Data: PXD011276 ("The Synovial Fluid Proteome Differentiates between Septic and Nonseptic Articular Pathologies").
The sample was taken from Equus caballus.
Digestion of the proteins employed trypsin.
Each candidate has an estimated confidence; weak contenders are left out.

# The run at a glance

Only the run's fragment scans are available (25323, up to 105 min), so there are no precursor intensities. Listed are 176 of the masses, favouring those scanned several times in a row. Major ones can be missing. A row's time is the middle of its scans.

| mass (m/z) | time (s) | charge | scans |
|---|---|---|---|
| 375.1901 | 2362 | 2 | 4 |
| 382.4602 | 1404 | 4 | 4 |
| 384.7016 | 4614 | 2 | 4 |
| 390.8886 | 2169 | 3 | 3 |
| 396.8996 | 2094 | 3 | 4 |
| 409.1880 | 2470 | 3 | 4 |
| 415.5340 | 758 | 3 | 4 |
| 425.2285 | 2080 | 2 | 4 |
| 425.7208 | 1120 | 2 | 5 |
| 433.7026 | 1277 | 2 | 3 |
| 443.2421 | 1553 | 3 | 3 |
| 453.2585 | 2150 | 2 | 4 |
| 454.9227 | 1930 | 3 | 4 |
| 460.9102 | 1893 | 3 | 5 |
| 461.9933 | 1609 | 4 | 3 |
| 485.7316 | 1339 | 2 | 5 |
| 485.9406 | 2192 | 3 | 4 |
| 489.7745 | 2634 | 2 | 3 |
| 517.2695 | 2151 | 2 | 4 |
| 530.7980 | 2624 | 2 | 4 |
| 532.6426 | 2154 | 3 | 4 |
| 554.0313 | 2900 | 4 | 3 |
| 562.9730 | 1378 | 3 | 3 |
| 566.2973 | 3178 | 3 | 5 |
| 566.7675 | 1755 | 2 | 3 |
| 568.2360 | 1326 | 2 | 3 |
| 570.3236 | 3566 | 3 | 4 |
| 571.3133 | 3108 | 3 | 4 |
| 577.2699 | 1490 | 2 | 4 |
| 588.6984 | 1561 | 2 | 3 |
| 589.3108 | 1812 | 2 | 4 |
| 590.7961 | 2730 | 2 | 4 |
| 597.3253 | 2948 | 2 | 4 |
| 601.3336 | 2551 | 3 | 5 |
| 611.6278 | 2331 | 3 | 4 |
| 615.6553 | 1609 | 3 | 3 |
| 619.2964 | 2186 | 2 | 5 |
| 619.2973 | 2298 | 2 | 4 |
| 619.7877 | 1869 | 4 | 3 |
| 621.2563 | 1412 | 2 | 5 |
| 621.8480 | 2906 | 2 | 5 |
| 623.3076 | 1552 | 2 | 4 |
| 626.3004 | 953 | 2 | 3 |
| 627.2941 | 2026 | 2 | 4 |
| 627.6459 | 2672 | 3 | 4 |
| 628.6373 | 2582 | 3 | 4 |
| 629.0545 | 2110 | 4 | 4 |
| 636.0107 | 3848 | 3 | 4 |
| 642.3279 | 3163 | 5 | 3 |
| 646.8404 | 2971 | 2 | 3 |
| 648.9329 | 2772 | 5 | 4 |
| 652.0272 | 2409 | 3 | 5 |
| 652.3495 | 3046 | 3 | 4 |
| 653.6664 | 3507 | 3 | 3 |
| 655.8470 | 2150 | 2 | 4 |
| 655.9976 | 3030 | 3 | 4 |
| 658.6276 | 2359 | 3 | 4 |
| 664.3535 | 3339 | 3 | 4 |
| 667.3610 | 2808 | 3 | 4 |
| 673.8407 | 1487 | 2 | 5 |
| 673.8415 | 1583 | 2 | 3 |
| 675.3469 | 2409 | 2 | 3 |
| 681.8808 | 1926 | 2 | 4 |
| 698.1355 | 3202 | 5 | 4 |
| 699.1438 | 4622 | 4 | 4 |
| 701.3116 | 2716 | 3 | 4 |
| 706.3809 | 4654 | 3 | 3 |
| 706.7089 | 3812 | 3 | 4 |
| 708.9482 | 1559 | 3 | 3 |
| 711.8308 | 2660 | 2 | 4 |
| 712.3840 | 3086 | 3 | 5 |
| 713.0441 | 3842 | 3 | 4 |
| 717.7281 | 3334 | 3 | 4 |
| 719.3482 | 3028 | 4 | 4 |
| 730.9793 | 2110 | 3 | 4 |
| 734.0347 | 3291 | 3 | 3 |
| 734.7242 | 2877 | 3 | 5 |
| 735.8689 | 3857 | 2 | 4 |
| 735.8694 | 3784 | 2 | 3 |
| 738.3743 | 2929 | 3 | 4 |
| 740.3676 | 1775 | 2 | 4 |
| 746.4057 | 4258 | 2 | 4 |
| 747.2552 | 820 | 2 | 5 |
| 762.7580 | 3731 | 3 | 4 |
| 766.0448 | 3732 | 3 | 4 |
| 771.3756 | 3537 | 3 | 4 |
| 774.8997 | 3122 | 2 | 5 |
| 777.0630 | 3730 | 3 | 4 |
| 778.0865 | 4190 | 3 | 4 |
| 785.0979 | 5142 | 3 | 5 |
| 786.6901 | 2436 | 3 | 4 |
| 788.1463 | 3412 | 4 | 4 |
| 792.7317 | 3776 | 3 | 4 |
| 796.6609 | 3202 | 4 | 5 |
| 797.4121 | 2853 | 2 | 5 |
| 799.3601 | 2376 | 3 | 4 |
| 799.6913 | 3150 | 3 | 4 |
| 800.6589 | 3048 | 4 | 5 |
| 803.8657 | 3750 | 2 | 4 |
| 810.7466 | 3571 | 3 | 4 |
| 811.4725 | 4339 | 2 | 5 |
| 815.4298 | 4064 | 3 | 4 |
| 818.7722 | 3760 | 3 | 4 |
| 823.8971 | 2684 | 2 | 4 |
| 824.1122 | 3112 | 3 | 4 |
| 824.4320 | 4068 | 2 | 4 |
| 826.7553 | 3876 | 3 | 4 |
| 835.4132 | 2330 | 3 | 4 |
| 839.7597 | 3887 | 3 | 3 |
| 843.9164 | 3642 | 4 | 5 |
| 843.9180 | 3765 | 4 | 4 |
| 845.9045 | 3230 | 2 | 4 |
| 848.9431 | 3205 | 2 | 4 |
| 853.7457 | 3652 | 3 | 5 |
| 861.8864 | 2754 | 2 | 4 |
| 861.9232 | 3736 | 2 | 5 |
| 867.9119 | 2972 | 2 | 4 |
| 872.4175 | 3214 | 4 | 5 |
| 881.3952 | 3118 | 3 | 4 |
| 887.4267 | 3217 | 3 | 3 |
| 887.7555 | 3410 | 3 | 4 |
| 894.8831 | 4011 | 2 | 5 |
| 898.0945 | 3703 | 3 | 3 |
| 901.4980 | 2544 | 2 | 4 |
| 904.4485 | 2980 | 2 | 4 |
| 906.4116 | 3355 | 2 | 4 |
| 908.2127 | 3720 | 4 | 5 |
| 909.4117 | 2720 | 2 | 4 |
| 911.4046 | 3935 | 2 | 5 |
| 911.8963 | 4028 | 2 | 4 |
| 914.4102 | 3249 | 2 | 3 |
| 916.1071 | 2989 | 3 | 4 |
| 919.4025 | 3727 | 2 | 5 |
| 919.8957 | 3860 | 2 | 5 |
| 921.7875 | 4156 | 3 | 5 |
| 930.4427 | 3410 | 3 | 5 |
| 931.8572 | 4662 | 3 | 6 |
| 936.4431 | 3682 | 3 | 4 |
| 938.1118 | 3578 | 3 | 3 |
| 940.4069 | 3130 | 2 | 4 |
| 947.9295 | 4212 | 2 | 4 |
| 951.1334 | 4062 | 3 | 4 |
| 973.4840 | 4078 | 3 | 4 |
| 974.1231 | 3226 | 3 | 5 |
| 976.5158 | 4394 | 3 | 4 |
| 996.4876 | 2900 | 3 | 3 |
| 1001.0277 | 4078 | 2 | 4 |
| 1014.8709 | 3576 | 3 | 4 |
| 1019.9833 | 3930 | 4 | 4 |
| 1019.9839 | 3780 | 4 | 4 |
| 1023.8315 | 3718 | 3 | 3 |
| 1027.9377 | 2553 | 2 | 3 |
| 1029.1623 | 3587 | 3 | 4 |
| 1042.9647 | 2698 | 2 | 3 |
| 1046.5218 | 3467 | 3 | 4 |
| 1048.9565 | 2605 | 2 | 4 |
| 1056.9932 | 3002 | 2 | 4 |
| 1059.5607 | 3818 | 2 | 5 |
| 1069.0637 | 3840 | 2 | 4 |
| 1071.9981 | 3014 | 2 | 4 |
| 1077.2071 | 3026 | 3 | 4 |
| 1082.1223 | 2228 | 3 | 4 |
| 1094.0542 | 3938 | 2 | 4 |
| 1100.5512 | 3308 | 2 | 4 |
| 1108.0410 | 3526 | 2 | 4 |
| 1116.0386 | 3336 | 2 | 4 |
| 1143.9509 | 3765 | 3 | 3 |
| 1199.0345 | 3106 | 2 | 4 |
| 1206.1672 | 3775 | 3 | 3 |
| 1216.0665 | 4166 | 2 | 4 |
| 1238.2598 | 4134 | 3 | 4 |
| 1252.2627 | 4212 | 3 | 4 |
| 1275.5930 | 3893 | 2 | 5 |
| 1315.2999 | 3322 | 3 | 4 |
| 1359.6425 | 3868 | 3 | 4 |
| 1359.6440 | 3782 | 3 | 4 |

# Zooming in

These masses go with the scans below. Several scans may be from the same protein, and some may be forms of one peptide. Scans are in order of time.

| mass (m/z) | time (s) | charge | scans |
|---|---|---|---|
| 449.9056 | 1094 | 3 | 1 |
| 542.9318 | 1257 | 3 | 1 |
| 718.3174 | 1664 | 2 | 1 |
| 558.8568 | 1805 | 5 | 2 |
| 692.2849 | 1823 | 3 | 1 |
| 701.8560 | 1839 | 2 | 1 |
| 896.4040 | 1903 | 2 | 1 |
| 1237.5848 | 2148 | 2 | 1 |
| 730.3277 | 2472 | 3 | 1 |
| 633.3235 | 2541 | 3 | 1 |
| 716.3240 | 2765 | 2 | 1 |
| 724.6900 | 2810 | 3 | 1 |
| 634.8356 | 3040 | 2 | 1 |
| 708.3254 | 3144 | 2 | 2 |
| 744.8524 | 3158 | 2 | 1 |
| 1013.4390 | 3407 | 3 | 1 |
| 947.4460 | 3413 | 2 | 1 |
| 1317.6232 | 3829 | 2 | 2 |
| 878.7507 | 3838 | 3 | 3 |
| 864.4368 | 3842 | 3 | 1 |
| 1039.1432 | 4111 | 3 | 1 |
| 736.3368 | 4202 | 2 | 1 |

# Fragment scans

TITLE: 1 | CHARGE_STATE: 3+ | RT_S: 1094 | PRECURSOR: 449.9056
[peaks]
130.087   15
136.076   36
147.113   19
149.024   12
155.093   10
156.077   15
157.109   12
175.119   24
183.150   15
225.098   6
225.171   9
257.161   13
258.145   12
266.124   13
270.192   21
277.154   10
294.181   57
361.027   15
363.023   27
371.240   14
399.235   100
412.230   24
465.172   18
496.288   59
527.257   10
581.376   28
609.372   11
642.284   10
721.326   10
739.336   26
Plausible peptides:
1) RIEPIPDN[+0.9840]HQK (98%)
Fragment ions: 130.087 = y1-NH3, 147.113 = y1, 257.161 = y2-H2O, 258.145 = y2-NH3, 266.124 = int HQ, 270.192 = b2, 371.240 = a3, 399.235 = b3, 412.230 = y3, 465.172 = int PDN[+0.9840]H, 496.288 = b4, 527.257 = y4, 581.376 = a5, 609.372 = b5, 642.284 = y5, 721.326 = y6-H2O, 739.336 = y6

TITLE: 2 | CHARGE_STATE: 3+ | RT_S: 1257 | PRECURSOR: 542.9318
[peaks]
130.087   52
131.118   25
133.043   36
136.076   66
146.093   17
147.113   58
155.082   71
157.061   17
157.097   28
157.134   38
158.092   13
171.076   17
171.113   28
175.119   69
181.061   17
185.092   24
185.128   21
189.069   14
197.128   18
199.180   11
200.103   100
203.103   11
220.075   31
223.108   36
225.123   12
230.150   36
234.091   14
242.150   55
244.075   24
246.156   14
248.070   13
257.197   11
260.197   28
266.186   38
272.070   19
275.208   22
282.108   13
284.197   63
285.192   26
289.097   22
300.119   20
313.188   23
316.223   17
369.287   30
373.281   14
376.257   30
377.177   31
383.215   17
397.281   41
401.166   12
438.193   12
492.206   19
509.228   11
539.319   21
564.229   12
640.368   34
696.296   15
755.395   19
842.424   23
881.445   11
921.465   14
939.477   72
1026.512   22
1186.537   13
Plausible peptides:
1) AGALQC[+57.0215]SPSDTYTKK (99%)
Fragment ions: 130.087 = y1-NH3, 133.043 = imm C(cam), 136.076 = imm Y, 147.113 = y1, 200.103 = b3, 242.150 = int GAL, 257.197 = y2-H2O, 275.208 = y2, 282.108 = int PSD-H2O, 285.192 = a4, 300.119 = int PSD, 313.188 = b4, 376.257 = y3, 401.166 = int PSDT, 539.319 = y4, 564.229 = int PSDTY, 640.368 = y5, 755.395 = y6, 842.424 = y7, 921.465 = y8-H2O, 939.477 = y8, 1026.512 = y9, 1186.537 = y10

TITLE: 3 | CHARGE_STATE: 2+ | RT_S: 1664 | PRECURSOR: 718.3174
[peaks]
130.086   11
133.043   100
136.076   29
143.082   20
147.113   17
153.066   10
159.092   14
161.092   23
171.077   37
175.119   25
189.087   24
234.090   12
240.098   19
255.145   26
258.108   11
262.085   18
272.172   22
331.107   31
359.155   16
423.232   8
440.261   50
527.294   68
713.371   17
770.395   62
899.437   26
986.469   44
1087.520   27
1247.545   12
Plausible peptides:
1) STC[+57.0215]TSEGWSPAPR (99%)
Fragment ions: 133.043 = imm C(cam), 159.092 = imm W, 161.092 = a2, 171.077 = b2-H2O, 175.119 = y1, 189.087 = b2, 234.090 = int TC[+57.0215]-CO, 255.145 = y2-NH3, 262.085 = int TC[+57.0215], 272.172 = y2, 331.107 = b3-H2O, 423.232 = y4-NH3, 440.261 = y4, 527.294 = y5, 713.371 = y6, 770.395 = y7, 899.437 = y8, 986.469 = y9, 1087.520 = y10, 1247.545 = y11

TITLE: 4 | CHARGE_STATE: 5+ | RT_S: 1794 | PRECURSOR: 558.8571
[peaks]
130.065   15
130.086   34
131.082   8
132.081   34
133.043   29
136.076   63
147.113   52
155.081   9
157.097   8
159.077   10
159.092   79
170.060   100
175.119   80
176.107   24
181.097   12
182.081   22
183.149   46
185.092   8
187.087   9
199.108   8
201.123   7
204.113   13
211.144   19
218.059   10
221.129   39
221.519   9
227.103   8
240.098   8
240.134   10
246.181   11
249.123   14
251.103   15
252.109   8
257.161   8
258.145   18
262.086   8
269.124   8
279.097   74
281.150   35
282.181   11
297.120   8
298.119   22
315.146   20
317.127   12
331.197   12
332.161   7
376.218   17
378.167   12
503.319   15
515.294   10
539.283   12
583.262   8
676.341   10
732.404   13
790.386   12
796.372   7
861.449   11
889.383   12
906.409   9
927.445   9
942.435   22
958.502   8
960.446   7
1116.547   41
Plausible peptides:
1) WQQGTTFTC[+57.0215]GVM[+15.9949]HEALHNHYTQK (90%)
Fragment ions: 130.086 = y1-NH3, 133.043 = imm C(cam), 136.076 = imm Y, 147.113 = y1, 159.092 = imm W, 257.161 = y2-H2O, 258.145 = y2-NH3, 298.119 = b2-NH3, 315.146 = b2, 317.127 = int C[+57.0215]GV, 376.218 = y3, 539.283 = y4, 583.262 = b5-H2O, 676.341 = y5, 790.386 = y6, 927.445 = y7

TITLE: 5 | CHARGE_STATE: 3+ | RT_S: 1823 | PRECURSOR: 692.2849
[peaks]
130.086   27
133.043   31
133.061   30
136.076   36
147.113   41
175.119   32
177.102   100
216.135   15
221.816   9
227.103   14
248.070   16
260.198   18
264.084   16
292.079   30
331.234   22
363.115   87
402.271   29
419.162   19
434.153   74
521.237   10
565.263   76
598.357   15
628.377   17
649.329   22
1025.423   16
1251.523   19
Plausible peptides: no confident match

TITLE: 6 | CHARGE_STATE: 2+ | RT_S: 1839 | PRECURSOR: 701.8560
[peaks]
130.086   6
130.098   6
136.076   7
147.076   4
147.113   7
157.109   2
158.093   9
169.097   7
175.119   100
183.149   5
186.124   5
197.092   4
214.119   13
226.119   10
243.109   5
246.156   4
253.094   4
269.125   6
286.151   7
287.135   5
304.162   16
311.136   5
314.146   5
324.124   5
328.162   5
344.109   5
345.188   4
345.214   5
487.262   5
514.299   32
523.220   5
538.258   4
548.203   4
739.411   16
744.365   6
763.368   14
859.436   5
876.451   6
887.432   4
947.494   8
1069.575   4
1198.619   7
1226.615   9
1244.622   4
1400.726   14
Plausible peptides:
1) VNNQALPQPIER with an aluminium ion in place of three protons (+23.958 Da) (unlocalised) (90%)
Fragment ions: 157.109 = y1-H2O, 158.093 = y1-NH3, 175.119 = y1, 186.124 = a2, 197.092 = b2-NH3, 214.119 = b2, 226.119 = int PQ, 243.109 = int NQ, 311.136 = b3-NH3, 314.146 = int NQA, 328.162 = b3, 538.258 = y4, 763.368 = y6, 876.451 = y7, 947.494 = y8

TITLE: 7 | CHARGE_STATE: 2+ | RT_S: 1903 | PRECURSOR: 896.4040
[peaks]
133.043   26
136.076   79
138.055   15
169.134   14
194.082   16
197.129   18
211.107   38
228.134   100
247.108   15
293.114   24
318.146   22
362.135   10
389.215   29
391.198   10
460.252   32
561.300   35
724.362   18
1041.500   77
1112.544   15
Plausible peptides:
1) VQYEC[+57.0215]APGYYTAGGQK (99%)
Fragment ions: 133.043 = imm C(cam), 136.076 = imm Y, 211.107 = b2-NH3, 228.134 = b2, 293.114 = int YE, 318.146 = int PGY, 389.215 = y4, 391.198 = b3, 460.252 = y5, 561.300 = y6, 724.362 = y7, 1041.500 = y10, 1112.544 = y11

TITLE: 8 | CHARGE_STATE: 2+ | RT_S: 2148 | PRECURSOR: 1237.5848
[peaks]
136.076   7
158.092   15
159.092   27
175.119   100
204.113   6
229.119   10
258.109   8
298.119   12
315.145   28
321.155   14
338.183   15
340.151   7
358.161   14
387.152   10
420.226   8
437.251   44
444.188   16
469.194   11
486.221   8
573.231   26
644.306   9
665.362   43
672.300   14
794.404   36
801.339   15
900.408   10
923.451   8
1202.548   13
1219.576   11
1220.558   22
Plausible peptides: unidentified

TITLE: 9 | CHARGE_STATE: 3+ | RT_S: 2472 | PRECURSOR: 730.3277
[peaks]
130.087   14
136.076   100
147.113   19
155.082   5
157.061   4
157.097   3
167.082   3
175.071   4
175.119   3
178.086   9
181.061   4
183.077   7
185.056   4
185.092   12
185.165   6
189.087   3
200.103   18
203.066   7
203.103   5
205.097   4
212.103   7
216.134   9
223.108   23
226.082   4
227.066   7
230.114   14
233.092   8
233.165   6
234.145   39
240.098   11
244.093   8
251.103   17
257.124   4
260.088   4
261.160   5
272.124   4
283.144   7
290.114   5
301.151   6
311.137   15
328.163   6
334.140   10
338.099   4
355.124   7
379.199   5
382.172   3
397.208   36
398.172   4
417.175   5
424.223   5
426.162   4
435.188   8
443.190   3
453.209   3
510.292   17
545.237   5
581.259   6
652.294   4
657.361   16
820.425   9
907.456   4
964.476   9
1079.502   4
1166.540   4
Plausible peptides:
1) YSTTQAQQDSDGSYFLYSK (99%)
Fragment ions: 130.087 = y1-NH3, 136.076 = imm Y, 147.113 = y1, 175.071 = int DS-CO, 185.056 = int DS-H2O, 185.092 = int TT-H2O, 189.087 = int ST, 200.103 = int QA, 203.066 = int DS, 203.103 = int TT, 212.103 = int TQ-H2O, 216.134 = y2-H2O, 223.108 = a2, 230.114 = int TQ, 233.092 = b2-H2O, 233.165 = int FL-CO, 234.145 = y2, 244.093 = int QD, 251.103 = b2, 257.124 = int QQ, 260.088 = int SDG, 261.160 = int FL, 283.144 = int YF-CO, 301.151 = int TQA, 311.137 = int YF, 328.163 = int QAQ, 334.140 = b3-H2O, 379.199 = y3-H2O, 397.208 = y3, 398.172 = int SYF, 424.223 = int YFL, 435.188 = b4-H2O, 443.190 = int AQQD, 510.292 = y4, 581.259 = b5, 652.294 = b6, 657.361 = y5, 820.425 = y6, 907.456 = y7, 964.476 = y8, 1079.502 = y9, 1166.540 = y10

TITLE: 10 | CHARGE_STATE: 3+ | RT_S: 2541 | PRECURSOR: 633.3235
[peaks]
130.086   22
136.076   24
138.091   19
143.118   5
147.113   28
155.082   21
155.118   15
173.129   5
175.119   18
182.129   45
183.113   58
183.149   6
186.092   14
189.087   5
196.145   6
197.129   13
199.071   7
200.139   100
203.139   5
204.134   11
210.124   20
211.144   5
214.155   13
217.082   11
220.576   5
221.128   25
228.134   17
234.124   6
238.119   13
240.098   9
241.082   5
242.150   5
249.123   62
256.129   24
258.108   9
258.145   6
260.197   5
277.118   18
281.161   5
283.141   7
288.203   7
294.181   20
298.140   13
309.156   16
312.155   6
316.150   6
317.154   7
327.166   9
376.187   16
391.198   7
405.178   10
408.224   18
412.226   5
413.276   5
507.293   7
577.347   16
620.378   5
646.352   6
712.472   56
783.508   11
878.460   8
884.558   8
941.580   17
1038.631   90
Plausible peptides:
1) FEQLSESAKEELVNFK (99%)
Fragment ions: 130.086 = y1-NH3, 147.113 = y1, 249.123 = a2, 277.118 = b2, 294.181 = y2, 391.198 = y3-NH3, 405.178 = b3, 408.224 = y3, 507.293 = y4, 620.378 = y5, 878.460 = y7

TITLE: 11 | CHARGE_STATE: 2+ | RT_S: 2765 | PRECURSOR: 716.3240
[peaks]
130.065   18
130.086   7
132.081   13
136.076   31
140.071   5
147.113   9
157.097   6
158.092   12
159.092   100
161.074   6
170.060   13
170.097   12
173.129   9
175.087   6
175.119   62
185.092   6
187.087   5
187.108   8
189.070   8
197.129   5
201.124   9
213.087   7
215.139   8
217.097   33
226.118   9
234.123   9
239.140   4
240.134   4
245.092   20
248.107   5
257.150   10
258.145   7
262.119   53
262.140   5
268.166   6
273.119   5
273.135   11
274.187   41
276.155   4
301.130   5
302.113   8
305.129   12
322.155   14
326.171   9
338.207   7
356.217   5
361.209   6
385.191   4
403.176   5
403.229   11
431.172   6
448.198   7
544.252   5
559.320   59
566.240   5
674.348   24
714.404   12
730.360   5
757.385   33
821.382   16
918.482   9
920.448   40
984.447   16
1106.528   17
Plausible peptides:
1) FNWYM[+15.9949]DGVEVR (99%)
Fragment ions: 136.076 = imm Y, 157.097 = int GV, 158.092 = y1-NH3, 159.092 = imm W, 175.119 = y1, 234.123 = a2, 245.092 = b2-NH3, 262.119 = b2, 273.135 = int NW-CO, 274.187 = y2, 301.130 = int NW, 403.229 = y3, 431.172 = b3-NH3, 448.198 = b3, 559.320 = y5, 674.348 = y6, 757.385 = y7-CH4SO, 821.382 = y7, 920.448 = y8-CH4SO, 984.447 = y8, 1106.528 = y9-CH4SO

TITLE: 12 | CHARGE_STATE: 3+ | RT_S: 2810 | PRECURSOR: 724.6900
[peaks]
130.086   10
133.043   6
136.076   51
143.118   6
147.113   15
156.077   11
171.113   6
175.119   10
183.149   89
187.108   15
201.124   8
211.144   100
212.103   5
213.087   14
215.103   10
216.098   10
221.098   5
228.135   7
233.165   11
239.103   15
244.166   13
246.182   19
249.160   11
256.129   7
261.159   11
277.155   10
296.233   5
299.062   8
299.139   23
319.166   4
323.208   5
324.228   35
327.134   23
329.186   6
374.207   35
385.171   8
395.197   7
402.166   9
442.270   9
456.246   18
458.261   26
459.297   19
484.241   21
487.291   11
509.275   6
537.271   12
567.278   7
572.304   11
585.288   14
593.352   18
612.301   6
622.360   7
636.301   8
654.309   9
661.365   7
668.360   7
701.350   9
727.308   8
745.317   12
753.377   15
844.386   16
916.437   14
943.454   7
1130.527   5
Plausible peptides:
1) [+57.0215]-TPEVTC[+57.0215]VVVDVSQENPDVK (70%)
Fragment ions: 130.086 = y1-NH3, 133.043 = imm C(cam), 147.113 = y1, 228.135 = a2, 246.182 = y2, 256.129 = b2, 385.171 = b3, 456.246 = a4, 458.261 = y4, 484.241 = b4, 567.278 = b5-H2O, 572.304 = y5, 585.288 = b5, 701.350 = y6, 727.308 = b6-H2O, 745.317 = b6, 844.386 = b7, 916.437 = y8, 943.454 = b8, 1130.527 = y10

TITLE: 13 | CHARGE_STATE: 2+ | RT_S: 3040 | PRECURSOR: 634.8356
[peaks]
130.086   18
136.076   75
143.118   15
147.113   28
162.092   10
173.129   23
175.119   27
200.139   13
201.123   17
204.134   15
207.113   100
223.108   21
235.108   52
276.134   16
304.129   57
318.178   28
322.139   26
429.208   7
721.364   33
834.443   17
Plausible peptides:
1) SFSLIGAFQNGK (99%)
Fragment ions: 130.086 = y1-NH3, 147.113 = y1, 173.129 = int SL-CO, 201.123 = int SL, 204.134 = y2, 207.113 = a2, 235.108 = b2, 276.134 = int FQ, 304.129 = b3-H2O, 318.178 = y3, 322.139 = b3, 429.208 = y4-NH3, 721.364 = y7, 834.443 = y8

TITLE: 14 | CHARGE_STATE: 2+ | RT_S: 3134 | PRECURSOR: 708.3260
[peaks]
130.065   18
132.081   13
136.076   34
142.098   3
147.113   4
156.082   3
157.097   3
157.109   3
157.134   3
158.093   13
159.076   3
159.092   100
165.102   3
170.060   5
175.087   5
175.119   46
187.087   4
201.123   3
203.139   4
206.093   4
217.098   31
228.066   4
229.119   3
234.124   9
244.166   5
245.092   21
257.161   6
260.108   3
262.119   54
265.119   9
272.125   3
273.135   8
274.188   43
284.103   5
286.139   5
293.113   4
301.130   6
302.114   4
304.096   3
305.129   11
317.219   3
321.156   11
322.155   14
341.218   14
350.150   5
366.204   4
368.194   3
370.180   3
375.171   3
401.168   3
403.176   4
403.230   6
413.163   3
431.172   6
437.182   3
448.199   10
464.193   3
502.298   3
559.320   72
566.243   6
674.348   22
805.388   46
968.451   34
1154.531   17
Compared with scan 11, the neutral mass is about 16.00 Da lighter. The peaks in common include scan 11's b2, b3, y1, y2, y3, y5 and y6. Shifted by that mass: scan 11's y7 to 805.388, y8 to 968.451.
Plausible peptides:
1) FNWYMDGVEVR (99%)
Fragment ions: 136.076 = imm Y, 157.097 = int GV, 157.109 = y1-H2O, 158.093 = y1-NH3, 159.092 = imm W, 175.119 = y1, 201.123 = int VE-CO, 229.119 = int VE, 234.124 = a2, 245.092 = b2-NH3, 257.161 = y2-NH3, 262.119 = b2, 272.125 = int DGV, 273.135 = int NW-CO, 274.188 = y2, 286.139 = int GVE, 301.130 = int NW, 304.096 = int MDG, 322.155 = int WY-CO, 350.150 = int WY, 401.168 = int DGVE, 403.230 = y3, 431.172 = b3-NH3, 448.199 = b3, 464.193 = int NWY, 502.298 = y4, 559.320 = y5, 674.348 = y6, 805.388 = y7, 968.451 = y8, 1154.531 = y9

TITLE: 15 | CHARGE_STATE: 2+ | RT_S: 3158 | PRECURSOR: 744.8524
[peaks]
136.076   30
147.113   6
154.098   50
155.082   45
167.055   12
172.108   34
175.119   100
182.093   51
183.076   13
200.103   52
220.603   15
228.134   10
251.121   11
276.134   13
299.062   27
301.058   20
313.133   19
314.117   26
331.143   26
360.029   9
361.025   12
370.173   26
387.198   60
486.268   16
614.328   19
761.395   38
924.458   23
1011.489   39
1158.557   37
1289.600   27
Plausible peptides:
1) QAMFSYFQVPDR (99%)
Fragment ions: 136.076 = imm Y, 172.108 = a2, 175.119 = y1, 182.093 = b2-H2O, 183.076 = b2-NH3, 200.103 = b2, 228.134 = int QV, 276.134 = int FQ, 313.133 = b3-H2O, 314.117 = b3-NH3, 331.143 = b3, 370.173 = y3-NH3, 387.198 = y3, 486.268 = y4, 614.328 = y5, 761.395 = y6, 924.458 = y7, 1011.489 = y8, 1158.557 = y9, 1289.600 = y10

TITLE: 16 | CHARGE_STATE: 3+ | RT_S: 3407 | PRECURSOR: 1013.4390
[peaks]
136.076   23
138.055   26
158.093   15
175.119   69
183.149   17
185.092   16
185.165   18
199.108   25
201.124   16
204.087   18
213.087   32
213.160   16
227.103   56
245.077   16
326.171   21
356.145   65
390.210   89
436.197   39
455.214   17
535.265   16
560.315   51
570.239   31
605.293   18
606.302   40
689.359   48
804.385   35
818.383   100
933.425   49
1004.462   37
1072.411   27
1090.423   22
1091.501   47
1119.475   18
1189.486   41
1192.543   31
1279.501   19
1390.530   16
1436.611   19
Plausible peptides:
1) DC[+57.0215]QDHSFSIVIETVQC[+57.0215]ADDPDAVC[+57.0215]TR (90%)
Fragment ions: 158.093 = y1-NH3, 175.119 = y1, 436.197 = y3, 535.265 = y4, 606.302 = y5, 818.383 = y7, 1072.411 = b9-H2O, 1090.423 = b9, 1119.475 = y10, 1189.486 = b10, 1279.501 = y11, 1390.530 = y12-NH3

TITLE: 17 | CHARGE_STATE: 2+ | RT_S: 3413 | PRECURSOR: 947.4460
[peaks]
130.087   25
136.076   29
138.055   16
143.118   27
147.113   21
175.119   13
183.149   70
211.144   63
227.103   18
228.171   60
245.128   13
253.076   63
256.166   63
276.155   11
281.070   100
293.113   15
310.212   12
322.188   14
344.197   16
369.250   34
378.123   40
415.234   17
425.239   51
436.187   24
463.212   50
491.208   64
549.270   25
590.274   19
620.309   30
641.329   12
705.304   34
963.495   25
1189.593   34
Plausible peptides:
1) C[+39.9949]HPLVDPEPFVALC[+57.0215]EK (75%)
Fragment ions: 130.087 = y1-NH3, 147.113 = y1, 183.149 = int PL-CO, 211.144 = int PL, 227.103 = int PE, 245.128 = int PF, 253.076 = a2, 276.155 = y2, 281.070 = b2, 310.212 = int PLV, 344.197 = int PFV, 378.123 = b3, 415.234 = int PFVA, 425.239 = int PLVD, 436.187 = y3, 463.212 = a4, 491.208 = b4, 549.270 = y4, 590.274 = b5, 620.309 = y5, 641.329 = int PEPFVA, 705.304 = b6, 963.495 = y8, 1189.593 = y10

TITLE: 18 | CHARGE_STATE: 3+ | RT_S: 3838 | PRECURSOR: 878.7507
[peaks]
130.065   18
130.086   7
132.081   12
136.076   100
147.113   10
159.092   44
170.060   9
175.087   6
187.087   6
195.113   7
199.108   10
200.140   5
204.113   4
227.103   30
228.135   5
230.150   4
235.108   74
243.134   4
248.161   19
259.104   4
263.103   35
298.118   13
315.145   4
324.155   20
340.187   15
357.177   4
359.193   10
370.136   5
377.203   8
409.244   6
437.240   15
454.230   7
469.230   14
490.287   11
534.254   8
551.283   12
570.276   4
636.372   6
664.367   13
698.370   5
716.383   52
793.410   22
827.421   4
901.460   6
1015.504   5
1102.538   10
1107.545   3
Plausible peptides:
1) DFYPPEINIEWQSNGQPELETK (90%)
Fragment ions: 130.086 = y1-NH3, 136.076 = imm Y, 147.113 = y1, 159.092 = imm W, 195.113 = int PP, 199.108 = int PE-CO, 200.140 = int IN-CO, 227.103 = int PE, 228.135 = int IN, 230.150 = y2-H2O, 235.108 = a2, 243.134 = int EI, 248.161 = y2, 259.104 = int SNG, 263.103 = b2, 315.145 = int WQ, 324.155 = int PPE, 340.187 = int PEI, 357.177 = int EIN, 359.193 = y3-H2O, 377.203 = y3, 437.240 = int PPEI, 454.230 = int PEIN, 469.230 = int PELE, 490.287 = y4, 551.283 = int PPEIN, 570.276 = int PELET, 664.367 = int PPEINI, 698.370 = y6-H2O, 716.383 = y6, 827.421 = y7-NH3, 901.460 = y8, 1015.504 = y9, 1102.538 = y10

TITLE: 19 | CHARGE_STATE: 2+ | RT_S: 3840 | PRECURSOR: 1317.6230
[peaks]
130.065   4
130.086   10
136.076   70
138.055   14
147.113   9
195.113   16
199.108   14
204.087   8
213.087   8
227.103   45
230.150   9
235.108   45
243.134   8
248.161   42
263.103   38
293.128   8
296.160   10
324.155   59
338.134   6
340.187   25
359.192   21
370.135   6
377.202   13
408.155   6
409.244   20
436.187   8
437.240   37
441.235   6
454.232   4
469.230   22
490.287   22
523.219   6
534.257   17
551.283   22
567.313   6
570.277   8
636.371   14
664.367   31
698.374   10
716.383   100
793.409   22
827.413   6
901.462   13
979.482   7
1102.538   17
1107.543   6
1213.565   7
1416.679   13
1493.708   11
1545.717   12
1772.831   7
Same neutral mass as scan 18, in a different charge state and at about the same time. Shared peaks include that scan's b2, y1, y2, y3, y4, y6, y8 and y10.
Plausible peptides:
1) DFYPPEINIEWQSNGQPELETK (99%)
Fragment ions: 130.086 = y1-NH3, 136.076 = imm Y, 147.113 = y1, 195.113 = int PP, 199.108 = int PE-CO, 227.103 = int PE, 230.150 = y2-H2O, 235.108 = a2, 243.134 = int EI, 248.161 = y2, 263.103 = b2, 324.155 = int PPE, 340.187 = int PEI, 359.192 = y3-H2O, 377.202 = y3, 408.155 = b3-H2O, 437.240 = int PPEI, 454.232 = int PEIN, 469.230 = int PELE, 490.287 = y4, 523.219 = b4, 551.283 = int PPEIN, 567.313 = int PEINI, 570.277 = int PELET, 664.367 = int PPEINI, 698.374 = y6-H2O, 716.383 = y6, 827.413 = y7-NH3, 901.462 = y8, 1102.538 = y10, 1213.565 = y11-NH3, 1416.679 = y12, 1545.717 = y13, 1772.831 = y15

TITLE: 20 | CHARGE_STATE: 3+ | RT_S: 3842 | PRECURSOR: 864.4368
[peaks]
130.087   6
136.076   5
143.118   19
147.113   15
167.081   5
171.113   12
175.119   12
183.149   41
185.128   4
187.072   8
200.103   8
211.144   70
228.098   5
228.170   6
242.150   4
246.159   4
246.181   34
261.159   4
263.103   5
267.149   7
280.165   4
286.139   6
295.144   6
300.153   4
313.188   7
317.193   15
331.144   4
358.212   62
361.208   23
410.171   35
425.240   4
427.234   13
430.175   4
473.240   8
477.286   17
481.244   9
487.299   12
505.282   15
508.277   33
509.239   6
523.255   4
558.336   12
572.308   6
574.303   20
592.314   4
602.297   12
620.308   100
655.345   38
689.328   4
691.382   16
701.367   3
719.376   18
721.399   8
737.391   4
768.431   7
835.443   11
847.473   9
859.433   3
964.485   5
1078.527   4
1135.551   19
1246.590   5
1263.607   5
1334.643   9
Plausible peptides:
1) AVSSAMAQLLGEVAQGNENYAGIAAR (99%)
Fragment ions: 136.076 = imm Y, 143.118 = a2, 171.113 = b2, 175.119 = y1, 242.150 = int AGI, 246.159 = y2, 286.139 = int GEV, 300.153 = int LGE, 313.188 = int AQL, 317.193 = y3, 331.144 = int MAQ, 487.299 = y5, 558.336 = y6, 721.399 = y7, 835.443 = y8, 859.433 = b9, 964.485 = y9, 1078.527 = y10, 1135.551 = y11, 1246.590 = y12-NH3, 1263.607 = y12, 1334.643 = y13

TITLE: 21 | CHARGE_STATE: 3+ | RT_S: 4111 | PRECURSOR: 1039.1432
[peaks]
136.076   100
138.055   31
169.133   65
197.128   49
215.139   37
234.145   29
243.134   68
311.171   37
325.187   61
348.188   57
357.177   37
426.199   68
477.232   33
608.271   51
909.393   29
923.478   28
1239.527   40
Plausible peptides:
1) ELLENPVQPVNDMSYFGC[+57.0215]LDSVMENSK (90%)
Fragment ions: 136.076 = imm Y, 169.133 = int PV-CO, 197.128 = int PV, 215.139 = a2, 234.145 = y2, 243.134 = b2, 311.171 = int NPV, 325.187 = int PVQ, 348.188 = y3, 357.177 = int LEN, 426.199 = int PVND, 477.232 = y4, 608.271 = y5, 909.393 = y8, 923.478 = b8, 1239.527 = y11

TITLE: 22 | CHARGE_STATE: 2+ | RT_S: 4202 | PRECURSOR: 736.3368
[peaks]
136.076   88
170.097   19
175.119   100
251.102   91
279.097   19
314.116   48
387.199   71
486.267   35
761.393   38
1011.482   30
Compared with scan 15, this peptide measures about 17.03 Da lighter. The peaks in common include scan 15's y1, y3, y4, y6 and y8. Shifted by that mass: that scan's b3 to 314.116.
Plausible peptides:
1) [-17.0265]-QAMFSYFQVPDR (99%)
Fragment ions: 136.076 = imm Y, 175.119 = y1, 251.102 = int SY, 314.116 = b3, 387.199 = y3, 486.267 = y4, 761.393 = y6, 1011.482 = y8

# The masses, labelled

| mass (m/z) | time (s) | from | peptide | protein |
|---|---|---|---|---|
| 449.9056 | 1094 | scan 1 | RIEPIPDN[+0.9840]HQK | IGHM (or a close relative) |
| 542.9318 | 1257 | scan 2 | AGALQC[+57.0215]SPSDTYTKK | TLN1 |
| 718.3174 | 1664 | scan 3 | STC[+57.0215]TSEGWSPAPR | F13B |
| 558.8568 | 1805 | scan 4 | WQQGTTFTC[+57.0215]GVM[+15.9949]HEALHNHYTQK | a variant or close relative of IGHM |
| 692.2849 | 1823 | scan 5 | unlabelled | - |
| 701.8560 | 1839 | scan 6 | VNNQALPQPIER, carrying an aluminium ion in place of three protons (+23.958 Da) at an undetermined site | IGHM |
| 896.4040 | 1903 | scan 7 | VQYEC[+57.0215]APGYYTAGGQK | F13B |
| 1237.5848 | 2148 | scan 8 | unlabelled | - |
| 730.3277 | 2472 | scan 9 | YSTTQAQQDSDGSYFLYSK | IGHM |
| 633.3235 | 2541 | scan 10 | FEQLSESAKEELVNFK | SNX5 |
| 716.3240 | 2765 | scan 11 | FNWYM[+15.9949]DGVEVR | IGHM |
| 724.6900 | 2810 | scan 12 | [+57.0215]-TPEVTC[+57.0215]VVVDVSQENPDVK (uncertain) | IGHM, if the peptide is right |
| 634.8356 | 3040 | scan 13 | SFSLIGAFQNGK | VWF |
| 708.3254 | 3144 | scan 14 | FNWYMDGVEVR | IGHM |
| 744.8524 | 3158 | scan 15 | QAMFSYFQVPDR | NAGK |
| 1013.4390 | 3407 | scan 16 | DC[+57.0215]QDHSFSIVIETVQC[+57.0215]ADDPDAVC[+57.0215]TR | VWF |
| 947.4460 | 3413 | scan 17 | C[+39.9949]HPLVDPEPFVALC[+57.0215]EK (uncertain) | VWF, if the peptide is right |
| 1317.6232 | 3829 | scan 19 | DFYPPEINIEWQSNGQPELETK | IGHM |
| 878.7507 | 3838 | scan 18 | DFYPPEINIEWQSNGQPELETK | IGHM |
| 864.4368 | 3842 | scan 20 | AVSSAMAQLLGEVAQGNENYAGIAAR | TLN1 |
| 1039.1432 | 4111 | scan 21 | ELLENPVQPVNDMSYFGC[+57.0215]LDSVMENSK | TLN1 |
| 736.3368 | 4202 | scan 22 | [-17.0265]-QAMFSYFQVPDR | NAGK |

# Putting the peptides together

- Scans 1, 4, 6, 9, 11, 14, 18 and 19: 6 peptides of Immunoglobulin heavy constant mu (IGHM, A0A3Q2I9S7) or of its close relatives. Scan 12 may belong here too.
- Scans 2, 20 and 21: 3 peptides of Talin 1 (TLN1, A0A9L0T6A2). These scans cover residues 1097-1122, 1375-1401 and 1934-1948 of its 2644 residues.
- Scans 3 and 7: 2 peptides of Coagulation factor XIII B chain (F13B, A0A9L0S2P1). These scans cover residues 128-140 and 230-245 of its 727 residues.
- Scans 13 and 16: 2 peptides of von Willebrand factor (VWF, A0A9L0R734). These scans cover residues 184-195 and 532-557 of its 2928 residues. Scan 17 may belong here too.